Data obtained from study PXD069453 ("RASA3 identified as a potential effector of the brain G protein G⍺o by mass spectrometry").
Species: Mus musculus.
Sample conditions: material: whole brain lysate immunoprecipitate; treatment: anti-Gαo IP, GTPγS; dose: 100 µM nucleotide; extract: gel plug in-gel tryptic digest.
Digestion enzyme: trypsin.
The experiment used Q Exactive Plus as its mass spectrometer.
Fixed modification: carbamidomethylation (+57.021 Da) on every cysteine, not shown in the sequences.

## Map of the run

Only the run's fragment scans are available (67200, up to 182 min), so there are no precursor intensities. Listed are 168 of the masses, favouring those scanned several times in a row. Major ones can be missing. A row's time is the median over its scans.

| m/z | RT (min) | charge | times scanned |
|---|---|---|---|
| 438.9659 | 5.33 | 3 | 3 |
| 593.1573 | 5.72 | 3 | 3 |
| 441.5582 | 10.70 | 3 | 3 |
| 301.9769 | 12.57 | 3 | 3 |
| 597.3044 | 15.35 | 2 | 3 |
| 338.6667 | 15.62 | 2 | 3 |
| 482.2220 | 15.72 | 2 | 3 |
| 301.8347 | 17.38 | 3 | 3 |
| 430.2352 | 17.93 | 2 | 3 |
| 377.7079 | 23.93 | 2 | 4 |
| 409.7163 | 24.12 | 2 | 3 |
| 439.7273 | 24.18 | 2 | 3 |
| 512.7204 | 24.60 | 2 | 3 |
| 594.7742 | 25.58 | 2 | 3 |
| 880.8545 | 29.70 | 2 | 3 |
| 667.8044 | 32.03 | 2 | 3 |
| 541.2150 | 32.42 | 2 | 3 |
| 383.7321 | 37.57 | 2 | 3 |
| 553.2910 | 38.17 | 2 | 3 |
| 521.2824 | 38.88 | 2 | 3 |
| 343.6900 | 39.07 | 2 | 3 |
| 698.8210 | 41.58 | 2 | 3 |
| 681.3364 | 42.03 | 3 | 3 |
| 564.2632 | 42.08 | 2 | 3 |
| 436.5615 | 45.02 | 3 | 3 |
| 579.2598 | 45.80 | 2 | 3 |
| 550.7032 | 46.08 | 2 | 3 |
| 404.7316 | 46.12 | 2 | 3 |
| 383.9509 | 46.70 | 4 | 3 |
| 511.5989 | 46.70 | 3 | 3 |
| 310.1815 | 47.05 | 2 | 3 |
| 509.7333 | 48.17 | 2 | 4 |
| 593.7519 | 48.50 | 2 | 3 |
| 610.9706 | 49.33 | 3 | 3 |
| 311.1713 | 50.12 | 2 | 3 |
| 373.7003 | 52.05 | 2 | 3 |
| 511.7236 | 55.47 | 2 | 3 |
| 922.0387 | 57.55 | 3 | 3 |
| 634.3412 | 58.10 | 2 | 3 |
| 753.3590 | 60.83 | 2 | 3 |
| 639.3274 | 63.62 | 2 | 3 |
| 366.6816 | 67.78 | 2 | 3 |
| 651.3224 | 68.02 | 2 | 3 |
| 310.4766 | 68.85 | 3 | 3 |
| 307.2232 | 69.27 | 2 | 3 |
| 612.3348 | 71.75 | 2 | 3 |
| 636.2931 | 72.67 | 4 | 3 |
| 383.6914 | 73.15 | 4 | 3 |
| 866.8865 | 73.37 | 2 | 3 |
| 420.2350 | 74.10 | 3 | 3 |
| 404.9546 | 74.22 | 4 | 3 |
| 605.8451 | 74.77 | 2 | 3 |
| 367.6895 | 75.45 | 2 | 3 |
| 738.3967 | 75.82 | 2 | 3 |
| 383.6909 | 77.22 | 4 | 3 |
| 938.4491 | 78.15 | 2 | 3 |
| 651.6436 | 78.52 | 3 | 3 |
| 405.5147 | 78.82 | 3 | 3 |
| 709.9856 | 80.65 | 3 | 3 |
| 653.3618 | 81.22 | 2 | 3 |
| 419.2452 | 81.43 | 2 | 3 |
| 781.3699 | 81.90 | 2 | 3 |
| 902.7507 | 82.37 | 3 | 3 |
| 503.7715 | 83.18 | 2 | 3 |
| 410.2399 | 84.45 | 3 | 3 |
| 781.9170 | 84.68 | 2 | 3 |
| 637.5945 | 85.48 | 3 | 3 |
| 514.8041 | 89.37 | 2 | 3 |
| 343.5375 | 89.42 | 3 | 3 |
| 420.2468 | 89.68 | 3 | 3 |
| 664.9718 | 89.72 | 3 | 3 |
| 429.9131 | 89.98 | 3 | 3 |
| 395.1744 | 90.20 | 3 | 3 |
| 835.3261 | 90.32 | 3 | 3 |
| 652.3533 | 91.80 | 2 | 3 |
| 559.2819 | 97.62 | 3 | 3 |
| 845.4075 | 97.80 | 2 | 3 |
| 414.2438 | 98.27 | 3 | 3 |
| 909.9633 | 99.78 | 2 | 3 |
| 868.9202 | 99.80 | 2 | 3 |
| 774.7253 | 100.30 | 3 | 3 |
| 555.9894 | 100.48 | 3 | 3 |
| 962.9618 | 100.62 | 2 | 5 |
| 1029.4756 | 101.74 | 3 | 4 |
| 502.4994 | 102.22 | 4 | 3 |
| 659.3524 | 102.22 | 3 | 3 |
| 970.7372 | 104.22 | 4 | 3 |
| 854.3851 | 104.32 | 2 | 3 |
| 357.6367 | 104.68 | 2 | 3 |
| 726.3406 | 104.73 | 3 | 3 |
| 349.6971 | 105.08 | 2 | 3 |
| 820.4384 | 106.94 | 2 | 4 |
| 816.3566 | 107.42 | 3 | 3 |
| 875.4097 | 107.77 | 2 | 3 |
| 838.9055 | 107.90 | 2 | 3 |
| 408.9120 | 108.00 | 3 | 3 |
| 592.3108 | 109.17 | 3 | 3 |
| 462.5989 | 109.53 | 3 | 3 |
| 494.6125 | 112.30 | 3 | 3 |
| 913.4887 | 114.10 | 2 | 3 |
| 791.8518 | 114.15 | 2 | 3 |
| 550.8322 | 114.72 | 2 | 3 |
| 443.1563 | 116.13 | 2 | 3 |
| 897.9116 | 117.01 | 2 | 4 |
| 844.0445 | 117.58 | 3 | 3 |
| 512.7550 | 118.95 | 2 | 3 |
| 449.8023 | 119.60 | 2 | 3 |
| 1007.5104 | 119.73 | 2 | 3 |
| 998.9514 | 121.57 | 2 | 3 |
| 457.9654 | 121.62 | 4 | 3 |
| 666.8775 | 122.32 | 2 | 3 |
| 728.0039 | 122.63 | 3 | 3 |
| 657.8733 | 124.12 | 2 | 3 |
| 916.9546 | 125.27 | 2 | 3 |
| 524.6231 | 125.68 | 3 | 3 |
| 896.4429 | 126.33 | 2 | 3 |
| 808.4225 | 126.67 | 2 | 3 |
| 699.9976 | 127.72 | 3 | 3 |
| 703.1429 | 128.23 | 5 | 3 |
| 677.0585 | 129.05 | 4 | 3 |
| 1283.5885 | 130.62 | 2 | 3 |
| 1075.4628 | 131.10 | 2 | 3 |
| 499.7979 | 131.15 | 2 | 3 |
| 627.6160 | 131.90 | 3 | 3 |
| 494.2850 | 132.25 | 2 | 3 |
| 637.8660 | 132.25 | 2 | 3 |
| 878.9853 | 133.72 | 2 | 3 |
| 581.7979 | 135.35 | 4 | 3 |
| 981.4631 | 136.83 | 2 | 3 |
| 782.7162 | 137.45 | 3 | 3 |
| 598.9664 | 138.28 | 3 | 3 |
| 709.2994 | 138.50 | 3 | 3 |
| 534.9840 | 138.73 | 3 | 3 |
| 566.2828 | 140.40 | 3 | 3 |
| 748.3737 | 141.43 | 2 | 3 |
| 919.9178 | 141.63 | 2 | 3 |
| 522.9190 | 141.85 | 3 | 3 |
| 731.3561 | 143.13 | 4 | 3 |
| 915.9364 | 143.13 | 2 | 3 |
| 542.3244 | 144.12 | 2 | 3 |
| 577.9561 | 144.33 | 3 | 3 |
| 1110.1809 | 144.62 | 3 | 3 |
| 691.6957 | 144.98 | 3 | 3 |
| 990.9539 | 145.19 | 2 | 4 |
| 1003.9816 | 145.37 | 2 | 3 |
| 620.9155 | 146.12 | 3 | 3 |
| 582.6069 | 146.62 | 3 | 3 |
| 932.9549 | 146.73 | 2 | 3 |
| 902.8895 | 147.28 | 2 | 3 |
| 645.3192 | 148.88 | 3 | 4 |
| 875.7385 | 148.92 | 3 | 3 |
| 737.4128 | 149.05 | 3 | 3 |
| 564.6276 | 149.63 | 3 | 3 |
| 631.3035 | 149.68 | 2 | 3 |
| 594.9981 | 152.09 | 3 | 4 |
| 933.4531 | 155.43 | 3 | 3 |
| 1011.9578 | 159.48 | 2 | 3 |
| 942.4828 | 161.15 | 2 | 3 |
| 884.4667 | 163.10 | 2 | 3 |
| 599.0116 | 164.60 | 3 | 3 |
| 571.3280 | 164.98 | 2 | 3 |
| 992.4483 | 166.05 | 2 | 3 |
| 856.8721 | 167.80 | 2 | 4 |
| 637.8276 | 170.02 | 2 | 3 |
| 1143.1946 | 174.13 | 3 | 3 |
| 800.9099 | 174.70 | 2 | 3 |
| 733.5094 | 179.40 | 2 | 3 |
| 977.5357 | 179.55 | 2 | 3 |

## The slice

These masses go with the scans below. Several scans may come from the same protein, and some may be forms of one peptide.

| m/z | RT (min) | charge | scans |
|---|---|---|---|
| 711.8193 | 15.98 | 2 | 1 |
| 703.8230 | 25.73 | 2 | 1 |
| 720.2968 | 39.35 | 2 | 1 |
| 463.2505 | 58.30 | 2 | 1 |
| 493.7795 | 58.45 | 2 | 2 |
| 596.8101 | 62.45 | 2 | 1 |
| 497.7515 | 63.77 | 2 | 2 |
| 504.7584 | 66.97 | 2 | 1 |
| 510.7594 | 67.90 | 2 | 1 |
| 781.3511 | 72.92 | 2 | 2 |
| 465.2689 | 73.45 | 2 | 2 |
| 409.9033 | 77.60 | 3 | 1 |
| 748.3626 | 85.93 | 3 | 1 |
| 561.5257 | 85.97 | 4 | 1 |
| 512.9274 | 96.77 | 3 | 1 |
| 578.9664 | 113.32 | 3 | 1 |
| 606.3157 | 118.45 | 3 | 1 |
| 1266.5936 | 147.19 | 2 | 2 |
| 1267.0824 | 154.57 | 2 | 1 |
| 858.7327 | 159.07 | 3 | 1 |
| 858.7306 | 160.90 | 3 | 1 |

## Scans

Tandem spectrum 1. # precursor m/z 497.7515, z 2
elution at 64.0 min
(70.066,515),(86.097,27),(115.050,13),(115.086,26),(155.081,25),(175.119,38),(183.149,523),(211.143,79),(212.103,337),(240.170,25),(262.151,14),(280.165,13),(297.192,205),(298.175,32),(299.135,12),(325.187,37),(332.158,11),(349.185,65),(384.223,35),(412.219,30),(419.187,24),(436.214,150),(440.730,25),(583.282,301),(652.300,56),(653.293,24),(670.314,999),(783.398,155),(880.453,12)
Ranked matches:
- GGPISFSSSR [0.99]
From: Myosin-10 (Myh10, Q61879)
What each peak is:
  70.066 imm. P
  86.097 imm. L/I
  115.050 b2
  155.081 internal-GP
  175.119 y1
  183.149 internal-PI-CO
  211.143 internal-PI
  212.103 b3
  262.151 y2
  280.165 internal-PIS-H2O
  297.192 a4
  298.175 internal-PIS
  325.187 b4
  332.158 y3-NH3
  349.185 y3
  384.223 a5
  412.219 b5
  419.187 y4-NH3
  436.214 y4
  440.730 y8++
  583.282 y5
  652.300 y6-H2O
  653.293 y6-NH3
  670.314 y6
  783.398 y7
  880.453 y8

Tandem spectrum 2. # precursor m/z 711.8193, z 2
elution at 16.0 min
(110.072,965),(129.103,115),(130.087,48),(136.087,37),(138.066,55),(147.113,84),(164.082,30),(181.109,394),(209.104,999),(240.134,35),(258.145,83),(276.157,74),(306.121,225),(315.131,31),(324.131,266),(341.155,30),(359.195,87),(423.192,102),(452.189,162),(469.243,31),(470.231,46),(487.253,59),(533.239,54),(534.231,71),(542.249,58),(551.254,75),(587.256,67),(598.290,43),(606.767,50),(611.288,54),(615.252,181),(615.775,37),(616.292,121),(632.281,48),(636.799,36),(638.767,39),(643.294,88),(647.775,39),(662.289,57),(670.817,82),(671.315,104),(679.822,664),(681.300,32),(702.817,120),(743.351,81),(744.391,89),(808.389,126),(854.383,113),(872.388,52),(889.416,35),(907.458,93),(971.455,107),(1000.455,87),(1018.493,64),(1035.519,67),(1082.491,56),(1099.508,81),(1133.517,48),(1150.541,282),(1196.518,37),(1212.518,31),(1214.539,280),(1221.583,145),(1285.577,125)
Ranked matches:
- HADQYKEQM[+15.9949]EK [0.99]
From: Myosin-10 (Myh10, Q61879)
What each peak is:
  110.072 imm. H
  129.103 y1-H2O
  130.087 y1-NH3
  147.113 y1
  181.109 a2
  209.104 b2
  258.145 y2-H2O
  276.157 y2
  306.121 b3-H2O
  315.131 internal-ADQ
  324.131 b3
  359.195 y3-CH4SO
  423.192 y3
  452.189 b4
  487.253 y4-CH4SO
  533.239 y4-H2O
  534.231 y4-NH3
  551.254 y4
  587.256 a5
  615.252 b5
  616.292 y5-CH4SO
  638.767 b10++
  643.294 y10++
  662.289 y5-H2O
  679.822 prec-CH4SO++
  702.817 prec-H2O++
  743.351 b6
  744.391 y6-CH4SO
  808.389 y6
  854.383 b7-H2O
  872.388 b7
  907.458 y7-CH4SO
  971.455 y7
  1000.455 b8
  1035.519 y8-CH4SO
  1082.491 y8-NH3
  1099.508 y8
  1150.541 y9-CH4SO
  1196.518 y9-H2O
  1214.539 y9
  1221.583 y10-CH4SO
  1285.577 y10

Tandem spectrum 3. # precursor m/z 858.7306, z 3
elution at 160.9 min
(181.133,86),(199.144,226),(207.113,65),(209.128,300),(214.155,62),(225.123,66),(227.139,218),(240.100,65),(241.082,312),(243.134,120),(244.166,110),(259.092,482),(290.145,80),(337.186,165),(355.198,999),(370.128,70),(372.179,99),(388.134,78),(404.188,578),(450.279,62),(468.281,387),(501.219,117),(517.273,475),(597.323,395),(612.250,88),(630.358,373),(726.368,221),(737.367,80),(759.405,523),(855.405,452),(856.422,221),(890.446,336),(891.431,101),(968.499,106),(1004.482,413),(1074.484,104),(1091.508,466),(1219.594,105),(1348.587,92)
Ranked matches:
- [+42.0106]-IAQLEEELEEEQSNMELLNDR [0.90]
From: Myosin-10 (Myh10, Q61879)
What each peak is:
  199.144 a2
  209.128 b2-H2O
  225.123 internal-LE-H2O
  227.139 b2
  241.082 internal-EE-H2O
  243.134 internal-LE
  259.092 internal-EE
  290.145 y2
  337.186 b3-H2O
  355.198 b3
  370.128 internal-EEE-H2O
  372.179 internal-LEE
  388.134 internal-EEE
  404.188 y3
  468.281 b4
  501.219 internal-LEEE
  517.273 y4
  597.323 b5
  630.358 y5
  726.368 b6
  759.405 y6
  855.405 b7
  890.446 y7
  968.499 b8
  1004.482 y8
  1074.484 y9-NH3
  1091.508 y9

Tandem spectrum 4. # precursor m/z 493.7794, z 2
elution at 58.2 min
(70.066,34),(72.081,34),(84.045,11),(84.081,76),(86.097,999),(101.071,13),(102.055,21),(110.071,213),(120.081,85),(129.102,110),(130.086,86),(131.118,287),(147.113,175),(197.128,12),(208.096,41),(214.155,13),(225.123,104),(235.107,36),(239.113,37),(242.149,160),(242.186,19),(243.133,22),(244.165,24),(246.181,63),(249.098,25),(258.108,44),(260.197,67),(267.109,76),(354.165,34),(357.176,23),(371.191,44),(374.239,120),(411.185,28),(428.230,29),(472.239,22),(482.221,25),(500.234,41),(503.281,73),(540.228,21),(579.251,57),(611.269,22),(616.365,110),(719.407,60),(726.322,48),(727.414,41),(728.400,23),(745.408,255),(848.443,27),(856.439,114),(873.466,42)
Ranked matches:
- LQELEGAVK [0.99]
From: Myosin-10 (Myh10, Q61879)
What each peak is:
  72.081 imm. V
  84.045 imm. E-H2O
  84.081 imm. K-NH3
  86.097 imm. L/I
  101.071 imm. Q
  102.055 imm. E
  129.102 y1-H2O
  130.086 y1-NH3
  147.113 y1
  214.155 a2
  225.123 b2-NH3
  242.149 b2
  243.133 internal-EL
  246.181 y2
  258.108 internal-QE
  354.165 b3-NH3
  357.176 internal-EGAV
  371.191 b3
  374.239 y4
  428.230 y8-H2O++
  500.234 internal-QELE
  503.281 y5
  616.365 y6
  745.408 y7
  856.439 y8-NH3
  873.466 y8

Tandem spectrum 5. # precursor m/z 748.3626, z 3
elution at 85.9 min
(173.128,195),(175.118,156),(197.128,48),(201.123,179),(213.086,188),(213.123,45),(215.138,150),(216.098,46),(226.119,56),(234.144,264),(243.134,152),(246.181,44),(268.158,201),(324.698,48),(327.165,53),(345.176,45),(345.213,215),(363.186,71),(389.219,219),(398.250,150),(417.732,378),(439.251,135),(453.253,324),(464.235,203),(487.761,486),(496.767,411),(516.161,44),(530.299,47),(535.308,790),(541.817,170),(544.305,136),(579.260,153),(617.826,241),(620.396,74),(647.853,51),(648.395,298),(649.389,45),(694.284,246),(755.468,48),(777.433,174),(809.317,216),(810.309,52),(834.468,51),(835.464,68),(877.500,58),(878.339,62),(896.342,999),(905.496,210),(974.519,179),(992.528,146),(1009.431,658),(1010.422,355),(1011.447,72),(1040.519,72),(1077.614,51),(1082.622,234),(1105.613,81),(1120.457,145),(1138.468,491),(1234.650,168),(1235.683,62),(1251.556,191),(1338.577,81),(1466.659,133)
Ranked matches:
- RQLHIEGASLELSDDDTESK [0.99]
From: Myosin-10 (Myh10, Q61879)
What each peak is:
  173.128 internal-SL-CO
  201.123 internal-SL
  215.138 internal-IE-CO
  216.098 internal-GAS
  234.144 y2
  243.134 internal-IE
  268.158 b4++
  324.698 b5++
  345.176 y3-H2O
  363.186 y3
  389.219 b6++
  398.250 b3
  417.732 b7++
  453.253 b8++
  464.235 y4
  487.761 b9-H2O++
  496.767 b9++
  535.308 b4
  544.305 b10-H2O++
  579.260 y5
  617.826 b11++
  620.396 a5
  648.395 b5
  694.284 y6
  777.433 b6
  809.317 y7
  834.468 b7
  877.500 a8
  878.339 y8-H2O
  896.342 y8
  905.496 b8
  974.519 b9-H2O
  992.528 b9
  1009.431 y9
  1077.614 a10
  1105.613 b10
  1120.457 y10-H2O
  1138.468 y10
  1234.650 b11
  1251.556 y11
  1338.577 y12
  1466.659 y14

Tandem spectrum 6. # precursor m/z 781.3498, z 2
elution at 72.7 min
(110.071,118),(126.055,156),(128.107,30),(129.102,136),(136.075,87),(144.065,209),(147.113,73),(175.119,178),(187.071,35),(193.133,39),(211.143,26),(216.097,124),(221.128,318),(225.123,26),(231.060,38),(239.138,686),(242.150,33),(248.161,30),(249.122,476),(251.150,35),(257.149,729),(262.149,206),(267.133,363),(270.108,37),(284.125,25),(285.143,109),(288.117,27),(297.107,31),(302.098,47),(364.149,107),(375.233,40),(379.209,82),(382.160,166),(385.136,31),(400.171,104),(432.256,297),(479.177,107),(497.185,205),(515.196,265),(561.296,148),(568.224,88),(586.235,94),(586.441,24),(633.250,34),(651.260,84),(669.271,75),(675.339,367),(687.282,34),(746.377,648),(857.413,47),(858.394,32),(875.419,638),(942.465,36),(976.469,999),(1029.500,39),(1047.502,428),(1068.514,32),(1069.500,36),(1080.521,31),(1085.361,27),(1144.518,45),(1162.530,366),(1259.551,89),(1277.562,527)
Ranked matches:
- [+42.0106]-ELDDATEANEGLSR [0.25]
From: Myosin-10 (Myh10, Q61879), if the peptide is right
What each peak is:
  144.065 a1
  175.119 y1
  187.071 internal-DA
  231.060 internal-DD
  257.149 a2
  262.149 y2
  267.133 b2-H2O
  270.108 internal-DAT-H2O
  285.143 b2
  288.117 internal-DAT
  302.098 internal-DDA
  375.233 y3
  382.160 b3-H2O
  400.171 b3
  432.256 y4
  497.185 b4-H2O
  515.196 b4
  561.296 y5
  568.224 b5-H2O
  586.235 b5
  669.271 b6-H2O
  675.339 y6
  687.282 b6
  746.377 y7
  857.413 y8-H2O
  858.394 y8-NH3
  875.419 y8
  976.469 y9
  1029.500 y10-H2O
  1047.502 y10
  1144.518 y11-H2O
  1162.530 y11
  1259.551 y12-H2O
  1277.562 y12

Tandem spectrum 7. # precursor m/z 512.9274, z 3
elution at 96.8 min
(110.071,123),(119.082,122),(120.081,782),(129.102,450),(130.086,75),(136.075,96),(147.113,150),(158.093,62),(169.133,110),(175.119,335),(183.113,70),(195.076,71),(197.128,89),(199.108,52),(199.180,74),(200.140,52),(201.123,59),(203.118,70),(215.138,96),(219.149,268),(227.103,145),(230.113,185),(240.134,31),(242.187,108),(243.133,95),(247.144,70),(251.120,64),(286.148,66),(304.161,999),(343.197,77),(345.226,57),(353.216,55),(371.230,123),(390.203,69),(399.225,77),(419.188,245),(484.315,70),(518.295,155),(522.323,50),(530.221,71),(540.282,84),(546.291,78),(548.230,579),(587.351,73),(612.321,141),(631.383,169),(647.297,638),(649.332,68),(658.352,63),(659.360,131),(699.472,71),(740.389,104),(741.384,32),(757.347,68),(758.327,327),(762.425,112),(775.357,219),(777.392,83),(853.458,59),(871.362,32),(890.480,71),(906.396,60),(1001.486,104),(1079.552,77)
Ranked matches:
- LKEIFMQVEDER [0.99]
From: Myosin-10 (Myh10, Q61879)
What each peak is:
  120.081 imm. F
  158.093 y1-NH3
  175.119 y1
  215.138 internal-EI-CO
  242.187 b2
  243.133 internal-EI
  286.148 y2-H2O
  304.161 y2
  353.216 b3-H2O
  371.230 b3
  390.203 internal-EIF
  419.188 y3
  484.315 b4
  518.295 internal-KEIF
  530.221 y4-H2O
  548.230 y4
  631.383 b5
  647.297 y5
  757.347 y6-H2O
  758.327 y6-NH3
  762.425 b6
  775.357 y6
  890.480 b7
  906.396 y7

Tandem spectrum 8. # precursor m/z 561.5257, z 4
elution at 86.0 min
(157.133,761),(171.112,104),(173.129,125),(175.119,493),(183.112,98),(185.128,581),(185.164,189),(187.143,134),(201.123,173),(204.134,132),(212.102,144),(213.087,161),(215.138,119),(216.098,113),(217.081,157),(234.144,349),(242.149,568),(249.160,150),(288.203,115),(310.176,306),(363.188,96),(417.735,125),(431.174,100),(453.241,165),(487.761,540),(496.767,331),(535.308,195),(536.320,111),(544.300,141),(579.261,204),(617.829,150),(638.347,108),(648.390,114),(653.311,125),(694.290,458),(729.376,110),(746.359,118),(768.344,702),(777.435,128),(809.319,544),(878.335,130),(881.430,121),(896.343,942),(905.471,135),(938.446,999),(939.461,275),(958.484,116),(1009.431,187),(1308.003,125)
The same neutral mass as scan 5, at another charge and at about the same time. Recurring here: that scan's b11++, y2, y3, y5, y6, y7, y8 and y9.
Ranked matches:
- RQLHIEGASLELSDDDTESK [0.99]
From: Myosin-10 (Myh10, Q61879)
What each peak is:
  216.098 internal-GAS
  234.144 y2
  363.188 y3
  417.735 b7++
  431.174 internal-LSDD
  487.761 b9-H2O++
  496.767 b9++
  535.308 b4
  544.300 b10-H2O++
  579.261 y5
  617.829 b11++
  648.390 b5
  694.290 y6
  777.435 b6
  809.319 y7
  878.335 y8-H2O
  881.430 b16-H2O++
  896.343 y8
  1009.431 y9

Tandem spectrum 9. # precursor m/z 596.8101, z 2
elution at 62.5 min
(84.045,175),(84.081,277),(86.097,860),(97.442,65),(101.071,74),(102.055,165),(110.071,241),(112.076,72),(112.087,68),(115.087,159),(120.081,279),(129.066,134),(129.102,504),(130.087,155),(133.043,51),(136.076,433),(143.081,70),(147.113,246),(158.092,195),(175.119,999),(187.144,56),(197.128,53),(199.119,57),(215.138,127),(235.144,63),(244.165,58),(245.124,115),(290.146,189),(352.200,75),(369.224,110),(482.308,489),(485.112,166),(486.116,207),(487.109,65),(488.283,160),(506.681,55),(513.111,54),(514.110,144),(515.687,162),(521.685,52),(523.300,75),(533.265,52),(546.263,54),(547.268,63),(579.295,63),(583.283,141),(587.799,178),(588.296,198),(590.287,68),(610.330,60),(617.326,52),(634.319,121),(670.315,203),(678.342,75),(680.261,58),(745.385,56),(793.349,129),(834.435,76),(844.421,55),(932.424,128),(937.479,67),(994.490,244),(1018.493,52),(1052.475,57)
Against scan 1, this peptide measures about 198.12 Da heavier. Shared peaks include scan 1's y1, y5 and y6. Shifted by that mass: that scan's b4 to 523.300 (b5 here), b5 to 610.330 (b6 here).
Ranked matches:
- [+42.0106]-RGGPISFSSSR [0.85]
From: Myosin-10 (Myh10, Q61879)
What each peak is:
  86.097 imm. L/I
  112.087 imm. R-NH3
  120.081 imm. F
  158.092 y1-NH3
  175.119 y1
  199.119 b1
  245.124 y2-NH3
  523.300 b5
  583.283 y5
  587.799 prec-H2O++
  588.296 prec-NH3++
  610.330 b6
  670.315 y6
  937.479 y9
  994.490 y10
  1018.493 b10

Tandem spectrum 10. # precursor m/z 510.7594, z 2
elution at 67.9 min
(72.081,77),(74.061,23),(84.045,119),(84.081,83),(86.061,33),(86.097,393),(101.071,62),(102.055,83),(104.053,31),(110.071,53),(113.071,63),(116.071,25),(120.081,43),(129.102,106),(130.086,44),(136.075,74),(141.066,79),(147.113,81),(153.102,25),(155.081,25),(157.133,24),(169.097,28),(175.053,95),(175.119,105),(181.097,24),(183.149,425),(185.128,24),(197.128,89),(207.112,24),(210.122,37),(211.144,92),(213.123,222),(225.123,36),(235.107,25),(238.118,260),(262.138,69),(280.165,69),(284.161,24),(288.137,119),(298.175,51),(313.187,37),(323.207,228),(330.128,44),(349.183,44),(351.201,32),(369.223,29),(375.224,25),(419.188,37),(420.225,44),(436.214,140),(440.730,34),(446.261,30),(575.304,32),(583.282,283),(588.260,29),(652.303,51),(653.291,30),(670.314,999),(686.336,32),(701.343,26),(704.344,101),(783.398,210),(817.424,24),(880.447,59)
Relative to scan 1, the neutral mass is about 26.02 Da heavier. Recurring here: scan 1's y1, y3, y4, y5, y6, y7, y8 and y8++. Moved by the same mass: that scan's b2 to 141.066, b3 to 238.118, b4 to 351.201.
Ranked matches:
- [+26.0157]-GGPISFSSSR [0.85]
From: Myosin-10 (Myh10, Q61879)
What each peak is:
  84.045 b1
  86.097 imm. L/I
  113.071 a2
  120.081 imm. F
  141.066 b2
  155.081 internal-GP
  175.119 y1
  183.149 internal-PI-CO
  207.112 internal-SF-CO
  210.122 a3
  211.144 internal-PI
  235.107 internal-SF
  238.118 b3
  280.165 internal-PIS-H2O
  298.175 internal-PIS
  323.207 a4
  349.183 y3
  351.201 b4
  419.188 y4-NH3
  420.225 b5-H2O
  436.214 y4
  440.730 y8++
  583.282 y5
  652.303 y6-H2O
  653.291 y6-NH3
  670.314 y6
  783.398 y7
  880.447 y8

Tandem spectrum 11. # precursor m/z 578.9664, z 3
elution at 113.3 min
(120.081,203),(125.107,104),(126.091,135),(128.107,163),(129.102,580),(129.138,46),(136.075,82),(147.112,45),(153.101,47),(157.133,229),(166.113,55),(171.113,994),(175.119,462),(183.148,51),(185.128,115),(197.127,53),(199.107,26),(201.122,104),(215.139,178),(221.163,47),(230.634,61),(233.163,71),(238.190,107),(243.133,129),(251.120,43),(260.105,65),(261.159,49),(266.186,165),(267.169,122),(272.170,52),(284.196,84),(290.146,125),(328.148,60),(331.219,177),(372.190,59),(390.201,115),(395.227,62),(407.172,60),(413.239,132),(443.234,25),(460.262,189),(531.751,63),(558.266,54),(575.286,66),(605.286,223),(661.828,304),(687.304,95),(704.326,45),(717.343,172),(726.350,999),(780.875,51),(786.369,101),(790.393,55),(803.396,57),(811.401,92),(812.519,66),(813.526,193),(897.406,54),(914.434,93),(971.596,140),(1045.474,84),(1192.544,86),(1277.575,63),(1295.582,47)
Ranked matches:
- [+42.0106]-LKEIFMQVEDERR [0.85]
From: Myosin-10 (Myh10, Q61879)
What each peak is:
  120.081 imm. F
  128.107 a1
  166.113 y2++
  175.119 y1
  215.139 internal-EI-CO
  230.634 y3++
  233.163 internal-IF-CO
  243.133 internal-EI
  260.105 internal-MQ
  261.159 internal-IF
  266.186 b2-H2O
  267.169 b2-NH3
  284.196 b2
  331.219 y2
  372.190 internal-EIF-H2O
  390.201 internal-EIF
  395.227 b3-H2O
  407.172 internal-FMQ
  413.239 b3
  443.234 y3-NH3
  460.262 y3
  531.751 y8++
  558.266 y4-NH3
  575.286 y4
  605.286 y9++
  661.828 y10++
  687.304 y5-NH3
  704.326 y5
  717.343 y11-H2O++
  726.350 y11++
  780.875 b12++
  786.369 y6-NH3
  790.393 y12++
  803.396 y6
  914.434 y7-NH3
  1045.474 y8-NH3
  1192.544 y9-NH3

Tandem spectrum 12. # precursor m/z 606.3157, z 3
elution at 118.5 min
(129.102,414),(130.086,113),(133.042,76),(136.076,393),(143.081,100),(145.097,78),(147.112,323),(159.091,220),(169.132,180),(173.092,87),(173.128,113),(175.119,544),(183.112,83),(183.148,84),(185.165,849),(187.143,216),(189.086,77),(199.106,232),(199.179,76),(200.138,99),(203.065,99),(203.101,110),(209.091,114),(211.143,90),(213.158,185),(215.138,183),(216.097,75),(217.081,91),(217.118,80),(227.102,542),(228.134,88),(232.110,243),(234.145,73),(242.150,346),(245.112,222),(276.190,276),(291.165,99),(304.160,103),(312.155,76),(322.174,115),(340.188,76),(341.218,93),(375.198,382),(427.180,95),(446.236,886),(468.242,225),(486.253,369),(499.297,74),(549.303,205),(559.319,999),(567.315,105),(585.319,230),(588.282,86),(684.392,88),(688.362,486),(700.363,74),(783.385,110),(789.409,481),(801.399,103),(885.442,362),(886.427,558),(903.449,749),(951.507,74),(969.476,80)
Ranked matches:
- [+42.0106]-TTLQVDTLNTELAAER [0.85]
From: Myosin-10 (Myh10, Q61879)
What each peak is:
  143.081 internal-AA
  175.119 y1
  187.143 internal-TL-CO
  189.086 internal-DT-CO
  200.138 internal-QV-CO
  215.138 internal-TL
  216.097 internal-NT
  217.081 internal-DT
  217.118 a2
  227.102 b2-H2O
  228.134 internal-QV
  242.150 internal-LQ
  245.112 b2
  304.160 y2
  340.188 b3-H2O
  341.218 internal-LQV
  375.198 y3
  446.236 y4
  468.242 b4-H2O
  486.253 b4
  559.319 y5
  567.315 b5-H2O
  585.319 b5
  688.362 y6
  783.385 b7-H2O
  789.409 y7
  801.399 b7
  885.442 y8-H2O
  886.427 y8-NH3
  903.449 y8

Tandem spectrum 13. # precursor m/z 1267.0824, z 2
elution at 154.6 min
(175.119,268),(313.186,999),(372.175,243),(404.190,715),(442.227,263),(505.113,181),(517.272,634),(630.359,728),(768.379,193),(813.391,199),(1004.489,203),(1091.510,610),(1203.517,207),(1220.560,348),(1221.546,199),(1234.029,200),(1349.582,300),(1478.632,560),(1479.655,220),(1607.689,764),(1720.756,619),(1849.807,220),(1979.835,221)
Compared with scan 3, this peptide measures about 41.02 Da lighter. Recurring here: scan 3's y3, y4, y5, y8 and y9.
Ranked matches:
- IAQLEEELEEEQ[+0.9840]SNMELLNDR [0.98]
From: Myosin-10 (Myh10, Q61879)
What each peak is:
  175.119 y1
  313.186 b3
  372.175 internal-LEE
  404.190 y3
  442.227 internal-AQLE
  517.272 y4
  630.359 y5
  813.391 b7
  1004.489 y8
  1091.510 y9
  1203.517 y10-NH3
  1220.560 y10
  1349.582 y11
  1478.632 y12
  1607.689 y13
  1720.756 y14
  1849.807 y15

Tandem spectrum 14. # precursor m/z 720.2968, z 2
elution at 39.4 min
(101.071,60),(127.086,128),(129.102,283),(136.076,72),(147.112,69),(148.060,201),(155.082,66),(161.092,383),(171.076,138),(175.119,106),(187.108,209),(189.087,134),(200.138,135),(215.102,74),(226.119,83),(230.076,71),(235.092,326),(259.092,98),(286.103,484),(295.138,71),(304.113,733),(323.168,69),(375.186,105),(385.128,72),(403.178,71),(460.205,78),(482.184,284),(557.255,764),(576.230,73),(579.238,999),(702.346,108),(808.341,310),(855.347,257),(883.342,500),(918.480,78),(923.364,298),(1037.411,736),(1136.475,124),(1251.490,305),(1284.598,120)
Ranked matches:
- TSDVNDTQPPQSE + a sodium ion in place of a proton (+21.982 Da) (site open) [0.90]
From: Myosin-10 (Myh10, Q61879)
What each peak is:
  101.071 imm. Q
  148.060 y1
  161.092 a2
  171.076 b2-H2O
  187.108 internal-DV-CO
  189.087 b2
  215.102 internal-DV
  226.119 internal-QP
  235.092 y2
  286.103 b3-H2O
  304.113 b3
  323.168 internal-QPP
  375.186 a4
  403.178 b4
  460.205 y4
  557.255 y5
  855.347 a8
  883.342 b8
  923.364 y8
  1037.411 y9
  1136.475 y10
  1251.490 y11

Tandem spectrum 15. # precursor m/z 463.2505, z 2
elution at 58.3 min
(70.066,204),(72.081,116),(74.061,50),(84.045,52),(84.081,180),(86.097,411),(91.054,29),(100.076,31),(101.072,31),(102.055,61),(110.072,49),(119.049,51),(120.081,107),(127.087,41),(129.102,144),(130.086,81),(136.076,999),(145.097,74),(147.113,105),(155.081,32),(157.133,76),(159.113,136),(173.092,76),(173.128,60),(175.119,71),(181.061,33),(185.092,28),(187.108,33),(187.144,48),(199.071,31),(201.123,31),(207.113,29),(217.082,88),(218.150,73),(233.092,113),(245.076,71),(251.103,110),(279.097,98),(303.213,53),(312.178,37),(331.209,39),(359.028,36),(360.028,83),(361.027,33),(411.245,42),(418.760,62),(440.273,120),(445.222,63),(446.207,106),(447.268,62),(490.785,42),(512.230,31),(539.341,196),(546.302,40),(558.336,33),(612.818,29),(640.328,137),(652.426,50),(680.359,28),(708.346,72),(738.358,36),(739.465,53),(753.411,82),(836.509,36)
Ranked matches:
- ATISALEAK plus a sodium ion in place of a proton (+21.982 Da), site not determined [0.60]
From: Myosin-10 (Myh10, Q61879), if the peptide is right
What each peak is:
  74.061 imm. T
  84.081 imm. K-NH3
  86.097 imm. L/I
  129.102 y1-H2O
  130.086 y1-NH3
  145.097 a2
  147.113 y1
  155.081 b2-H2O
  173.092 b2
  201.123 y2-NH3
  218.150 y2
  640.328 y6
  753.411 y7

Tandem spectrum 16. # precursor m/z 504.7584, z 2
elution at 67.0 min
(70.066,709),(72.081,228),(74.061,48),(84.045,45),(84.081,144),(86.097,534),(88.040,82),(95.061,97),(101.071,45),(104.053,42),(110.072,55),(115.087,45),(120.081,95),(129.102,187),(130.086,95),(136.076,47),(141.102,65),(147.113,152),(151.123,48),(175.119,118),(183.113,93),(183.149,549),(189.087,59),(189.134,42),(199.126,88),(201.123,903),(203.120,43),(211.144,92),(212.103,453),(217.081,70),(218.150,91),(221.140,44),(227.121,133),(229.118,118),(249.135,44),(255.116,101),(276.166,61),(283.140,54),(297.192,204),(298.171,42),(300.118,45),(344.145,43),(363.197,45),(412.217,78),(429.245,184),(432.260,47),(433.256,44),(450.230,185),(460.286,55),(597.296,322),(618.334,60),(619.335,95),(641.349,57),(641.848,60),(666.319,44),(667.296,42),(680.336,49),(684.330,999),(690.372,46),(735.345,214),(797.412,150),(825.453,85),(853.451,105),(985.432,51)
Compared with scan 1, the neutral mass is about 14.01 Da heavier. The peaks in common include that scan's b3 and b5. Shifted by that mass: that scan's y1 to 189.134, y2 to 276.166, y3 to 363.197, y4 to 450.230, y5 to 597.296.
Ranked matches:
- GGPISFSSSR[+14.0157] [0.90]
From: Myosin-10 (Myh10, Q61879)
What each peak is:
  70.066 imm. P
  86.097 imm. L/I
  120.081 imm. F
  183.113 internal-IS-H2O
  183.149 internal-PI-CO
  189.134 y1
  201.123 internal-IS
  211.144 internal-PI
  212.103 b3
  276.166 y2
  363.197 y3
  412.217 b5
  450.230 y4
  597.296 y5
  666.319 y6-H2O
  667.296 y6-NH3
  684.330 y6
  797.412 y7

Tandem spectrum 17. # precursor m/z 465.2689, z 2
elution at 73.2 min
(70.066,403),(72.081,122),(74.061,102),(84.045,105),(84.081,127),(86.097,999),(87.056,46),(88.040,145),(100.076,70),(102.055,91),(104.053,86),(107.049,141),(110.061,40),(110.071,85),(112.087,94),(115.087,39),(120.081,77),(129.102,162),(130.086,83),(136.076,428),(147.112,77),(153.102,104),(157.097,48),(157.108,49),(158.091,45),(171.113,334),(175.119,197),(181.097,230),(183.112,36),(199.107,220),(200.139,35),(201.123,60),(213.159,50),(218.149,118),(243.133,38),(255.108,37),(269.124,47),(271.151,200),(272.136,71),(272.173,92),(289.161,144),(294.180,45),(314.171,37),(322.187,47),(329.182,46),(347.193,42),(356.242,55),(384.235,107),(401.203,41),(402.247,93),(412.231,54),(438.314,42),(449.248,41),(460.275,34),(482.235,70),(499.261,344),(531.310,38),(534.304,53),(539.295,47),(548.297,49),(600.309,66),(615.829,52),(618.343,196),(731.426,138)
Ranked matches:
- [+26.0157]-ATISALEAK [0.80]
From: Myosin-10 (Myh10, Q61879), if the peptide is right
What each peak is:
  70.066 a1
  74.061 imm. T
  84.045 imm. E-H2O
  84.081 imm. K-NH3
  86.097 imm. L/I
  102.055 imm. E
  129.102 y1-H2O
  130.086 y1-NH3
  147.112 y1
  171.113 a2
  181.097 b2-H2O
  199.107 b2
  200.139 y2-H2O
  201.123 y2-NH3
  218.149 y2
  243.133 internal-LE
  294.180 b3-H2O
  314.171 internal-ALE
  329.182 y3-H2O
  347.193 y3
  401.203 internal-SALE
  460.275 y4
  531.310 y5
  618.343 y6
  731.426 y7

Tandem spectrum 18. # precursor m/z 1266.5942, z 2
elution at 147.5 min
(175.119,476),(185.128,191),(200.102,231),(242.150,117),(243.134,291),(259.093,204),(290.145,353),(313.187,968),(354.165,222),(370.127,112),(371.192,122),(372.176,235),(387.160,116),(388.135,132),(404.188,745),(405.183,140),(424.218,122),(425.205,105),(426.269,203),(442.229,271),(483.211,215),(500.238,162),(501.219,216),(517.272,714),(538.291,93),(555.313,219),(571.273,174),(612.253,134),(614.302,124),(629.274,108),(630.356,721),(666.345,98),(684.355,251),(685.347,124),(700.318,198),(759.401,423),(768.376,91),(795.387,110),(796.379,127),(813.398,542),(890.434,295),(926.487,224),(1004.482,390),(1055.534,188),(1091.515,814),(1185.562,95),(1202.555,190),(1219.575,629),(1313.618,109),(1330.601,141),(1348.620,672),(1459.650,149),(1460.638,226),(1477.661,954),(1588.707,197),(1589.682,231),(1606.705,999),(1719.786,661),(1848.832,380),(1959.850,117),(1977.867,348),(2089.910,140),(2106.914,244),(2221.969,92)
Compared with scan 13, the neutral mass is about 0.98 Da lighter. Shared peaks include scan 13's b3, b7, y1, y3, y4, y5, y8 and y9. Moved by the same mass: that scan's y10 to 1219.575, y11 to 1348.620, y12 to 1477.661, y13 to 1606.705, y14 to 1719.786.
Ranked matches:
- IAQLEEELEEEQSNMELLNDR [0.99]
From: Myosin-10 (Myh10, Q61879)
What each peak is:
  175.119 y1
  185.128 b2
  200.102 internal-AQ
  242.150 internal-QL
  243.134 internal-LE
  259.093 internal-EE
  290.145 y2
  313.187 b3
  354.165 internal-LEE-H2O
  370.127 internal-EEE-H2O
  371.192 internal-QLE
  372.176 internal-LEE
  387.160 y3-NH3
  388.135 internal-EEE
  404.188 y3
  426.269 b4
  442.229 internal-AQLE
  500.238 internal-QLEE
  501.219 internal-LEEE
  517.272 y4
  538.291 b5-NH3
  555.313 b5
  630.356 y5
  666.345 b6-H2O
  684.355 b6
  759.401 y6
  795.387 b7-H2O
  796.379 b7-NH3
  813.398 b7
  890.434 y7
  926.487 b8
  1004.482 y8
  1055.534 b9
  1091.515 y9
  1202.555 y10-NH3
  1219.575 y10
  1313.618 b11
  1330.601 y11-H2O
  1348.620 y11
  1459.650 y12-H2O
  1460.638 y12-NH3
  1477.661 y12
  1589.682 y13-NH3
  1606.705 y13
  1719.786 y14
  1848.832 y15
  1959.850 y16-H2O
  1977.867 y16
  2106.914 y17

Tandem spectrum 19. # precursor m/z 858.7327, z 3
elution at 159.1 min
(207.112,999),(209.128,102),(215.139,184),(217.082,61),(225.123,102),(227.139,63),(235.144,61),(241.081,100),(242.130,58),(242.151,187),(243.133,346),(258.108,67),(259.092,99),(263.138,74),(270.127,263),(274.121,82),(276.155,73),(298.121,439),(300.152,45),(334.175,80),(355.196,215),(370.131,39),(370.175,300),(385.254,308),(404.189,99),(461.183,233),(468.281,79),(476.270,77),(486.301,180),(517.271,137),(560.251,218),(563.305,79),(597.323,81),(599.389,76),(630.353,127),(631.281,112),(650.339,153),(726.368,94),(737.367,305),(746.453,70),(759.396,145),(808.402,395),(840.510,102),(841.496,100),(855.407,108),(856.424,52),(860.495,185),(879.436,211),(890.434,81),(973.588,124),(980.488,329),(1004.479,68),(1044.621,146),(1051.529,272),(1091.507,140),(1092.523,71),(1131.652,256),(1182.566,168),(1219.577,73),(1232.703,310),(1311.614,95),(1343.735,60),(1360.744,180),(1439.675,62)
The same precursor as scan 3, but 2 min earlier. Recurring here: scan 3's b7, y3, y4, y5, y6, y7, y8 and y9.
Ranked matches:
- [+42.0106]-IAQLEEELEEEQSNMELLNDR [0.85]
From: Myosin-10 (Myh10, Q61879)
What each peak is:
  209.128 b2-H2O
  227.139 b2
  355.196 b3
  404.189 y3
  468.281 b4
  517.271 y4
  597.323 b5
  630.353 y5
  726.368 b6
  759.396 y6
  855.407 b7
  890.434 y7
  1004.479 y8
  1091.507 y9
  1219.577 y10

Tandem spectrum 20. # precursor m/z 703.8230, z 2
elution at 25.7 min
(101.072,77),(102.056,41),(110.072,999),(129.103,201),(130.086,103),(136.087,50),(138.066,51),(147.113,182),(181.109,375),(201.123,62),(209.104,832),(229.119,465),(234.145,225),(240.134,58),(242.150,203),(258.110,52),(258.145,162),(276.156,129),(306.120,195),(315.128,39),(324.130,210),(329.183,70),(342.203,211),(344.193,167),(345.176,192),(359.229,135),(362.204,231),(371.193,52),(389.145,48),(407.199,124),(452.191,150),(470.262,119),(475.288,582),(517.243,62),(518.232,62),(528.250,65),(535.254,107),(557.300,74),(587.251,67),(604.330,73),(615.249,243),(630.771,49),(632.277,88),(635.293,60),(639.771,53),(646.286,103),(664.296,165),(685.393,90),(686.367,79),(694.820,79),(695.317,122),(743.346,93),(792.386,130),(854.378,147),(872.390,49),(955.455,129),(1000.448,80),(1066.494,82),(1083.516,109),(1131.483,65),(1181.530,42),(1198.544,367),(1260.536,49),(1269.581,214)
Relative to scan 2, the neutral mass is about 15.99 Da lighter. Shared peaks include that scan's b3, b4, b5, b6, b7, b8, y1 and y2. Moved by the same mass, divided by the ion's charge: scan 2's b10++ to 630.771, y3 to 407.199, y4 to 535.254, y6 to 792.386, y7 to 955.455.
Ranked matches:
- HADQYKEQMEK [0.99]
From: Myosin-10 (Myh10, Q61879)
What each peak is:
  101.072 imm. Q
  102.056 imm. E
  110.072 imm. H
  129.103 y1-H2O
  130.086 y1-NH3
  147.113 y1
  181.109 a2
  209.104 b2
  258.110 internal-EQ
  258.145 y2-H2O
  276.156 y2
  306.120 b3-H2O
  315.128 internal-ADQ
  324.130 b3
  407.199 y3
  452.191 b4
  517.243 y4-H2O
  518.232 y4-NH3
  535.254 y4
  615.249 b5
  630.771 b10++
  635.293 y10++
  646.286 y5-H2O
  664.296 y5
  694.820 prec-H2O++
  695.317 prec-NH3++
  743.346 b6
  792.386 y6
  854.378 b7-H2O
  872.390 b7
  955.455 y7
  1000.448 b8
  1066.494 y8-NH3
  1083.516 y8
  1131.483 b9
  1198.544 y9
  1260.536 b10
  1269.581 y10

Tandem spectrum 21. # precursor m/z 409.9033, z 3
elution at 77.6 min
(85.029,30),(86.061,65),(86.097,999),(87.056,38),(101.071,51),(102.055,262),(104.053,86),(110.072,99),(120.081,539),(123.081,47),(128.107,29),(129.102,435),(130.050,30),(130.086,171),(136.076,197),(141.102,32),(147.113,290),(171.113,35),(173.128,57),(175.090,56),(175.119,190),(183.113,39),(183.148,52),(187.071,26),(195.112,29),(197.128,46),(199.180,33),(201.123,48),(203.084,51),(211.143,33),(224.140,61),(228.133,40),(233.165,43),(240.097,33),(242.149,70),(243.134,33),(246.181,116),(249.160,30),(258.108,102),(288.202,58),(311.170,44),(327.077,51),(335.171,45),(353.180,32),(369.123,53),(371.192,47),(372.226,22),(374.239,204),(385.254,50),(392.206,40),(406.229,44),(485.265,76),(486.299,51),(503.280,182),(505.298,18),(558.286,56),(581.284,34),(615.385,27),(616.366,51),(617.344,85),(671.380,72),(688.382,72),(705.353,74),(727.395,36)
Against scan 4, the neutral mass is about 241.14 Da heavier. The peaks in common include scan 4's y1, y2, y4, y5 and y6.
Ranked matches:
- [+42.0106]-AKLQELEGAVK [0.80]
From: Myosin-10 (Myh10, Q61879), if the peptide is right
What each peak is:
  86.061 a1
  86.097 imm. L/I
  101.071 imm. Q
  102.055 imm. E
  129.102 y1-H2O
  130.086 y1-NH3
  147.113 y1
  224.140 b2-H2O
  228.133 internal-GAV
  240.097 internal-EGA-H2O
  242.149 b2
  246.181 y2
  258.108 internal-EGA
  353.180 internal-LQE-H2O
  371.192 internal-LQE
  374.239 y4
  503.280 y5
  616.366 y6
  727.395 y7-H2O

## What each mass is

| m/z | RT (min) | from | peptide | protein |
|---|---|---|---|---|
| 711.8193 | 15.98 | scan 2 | HADQYKEQM[+15.9949]EK | Myh10 |
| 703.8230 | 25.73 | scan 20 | HADQYKEQMEK | Myh10 |
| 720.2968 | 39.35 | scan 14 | TSDVNDTQPPQSE, carrying a sodium ion in place of a proton (+21.982 Da) at an undetermined site | Myh10 |
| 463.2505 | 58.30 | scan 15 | ATISALEAK + a sodium ion in place of a proton (+21.982 Da) (site open) (uncertain) | Myh10, if the peptide is right |
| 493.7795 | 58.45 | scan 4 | LQELEGAVK | Myh10 |
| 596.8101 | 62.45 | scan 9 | [+42.0106]-RGGPISFSSSR | Myh10 |
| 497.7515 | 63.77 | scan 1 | GGPISFSSSR | Myh10 |
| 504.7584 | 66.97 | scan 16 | GGPISFSSSR[+14.0157] | Myh10 |
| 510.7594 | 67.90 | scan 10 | [+26.0157]-GGPISFSSSR | Myh10 |
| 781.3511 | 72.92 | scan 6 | [+42.0106]-ELDDATEANEGLSR (only a guess) | Myh10, if the peptide is right |
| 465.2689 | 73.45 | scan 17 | [+26.0157]-ATISALEAK (uncertain) | Myh10, if the peptide is right |
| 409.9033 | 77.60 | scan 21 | [+42.0106]-AKLQELEGAVK (uncertain) | Myh10, if the peptide is right |
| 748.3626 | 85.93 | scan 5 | RQLHIEGASLELSDDDTESK | Myh10 |
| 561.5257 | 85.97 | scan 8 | RQLHIEGASLELSDDDTESK | Myh10 |
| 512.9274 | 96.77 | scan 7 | LKEIFMQVEDER | Myh10 |
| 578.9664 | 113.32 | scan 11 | [+42.0106]-LKEIFMQVEDERR | Myh10 |
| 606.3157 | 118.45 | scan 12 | [+42.0106]-TTLQVDTLNTELAAER | Myh10 |
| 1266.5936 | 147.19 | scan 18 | IAQLEEELEEEQSNMELLNDR | Myh10 |
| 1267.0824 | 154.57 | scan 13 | IAQLEEELEEEQ[+0.9840]SNMELLNDR | Myh10 |
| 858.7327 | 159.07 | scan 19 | [+42.0106]-IAQLEEELEEEQSNMELLNDR | Myh10 |
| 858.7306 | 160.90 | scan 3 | [+42.0106]-IAQLEEELEEEQSNMELLNDR | Myh10 |

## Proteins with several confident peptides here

- Scans 1, 2, 3, 4, 5, 7, 8, 9, 10, 11, 12, 13, 14, 16, 18, 19 and 20: 10 peptides of Myosin-10 (Myh10, Q61879). These scans cover residues 1738-1758, 1762-1777, 1801-1809, 1851-1874, 1930-1940 and 1944-1976 of its 1976 residues. Scans 6, 15, 17 and 21 may belong here too.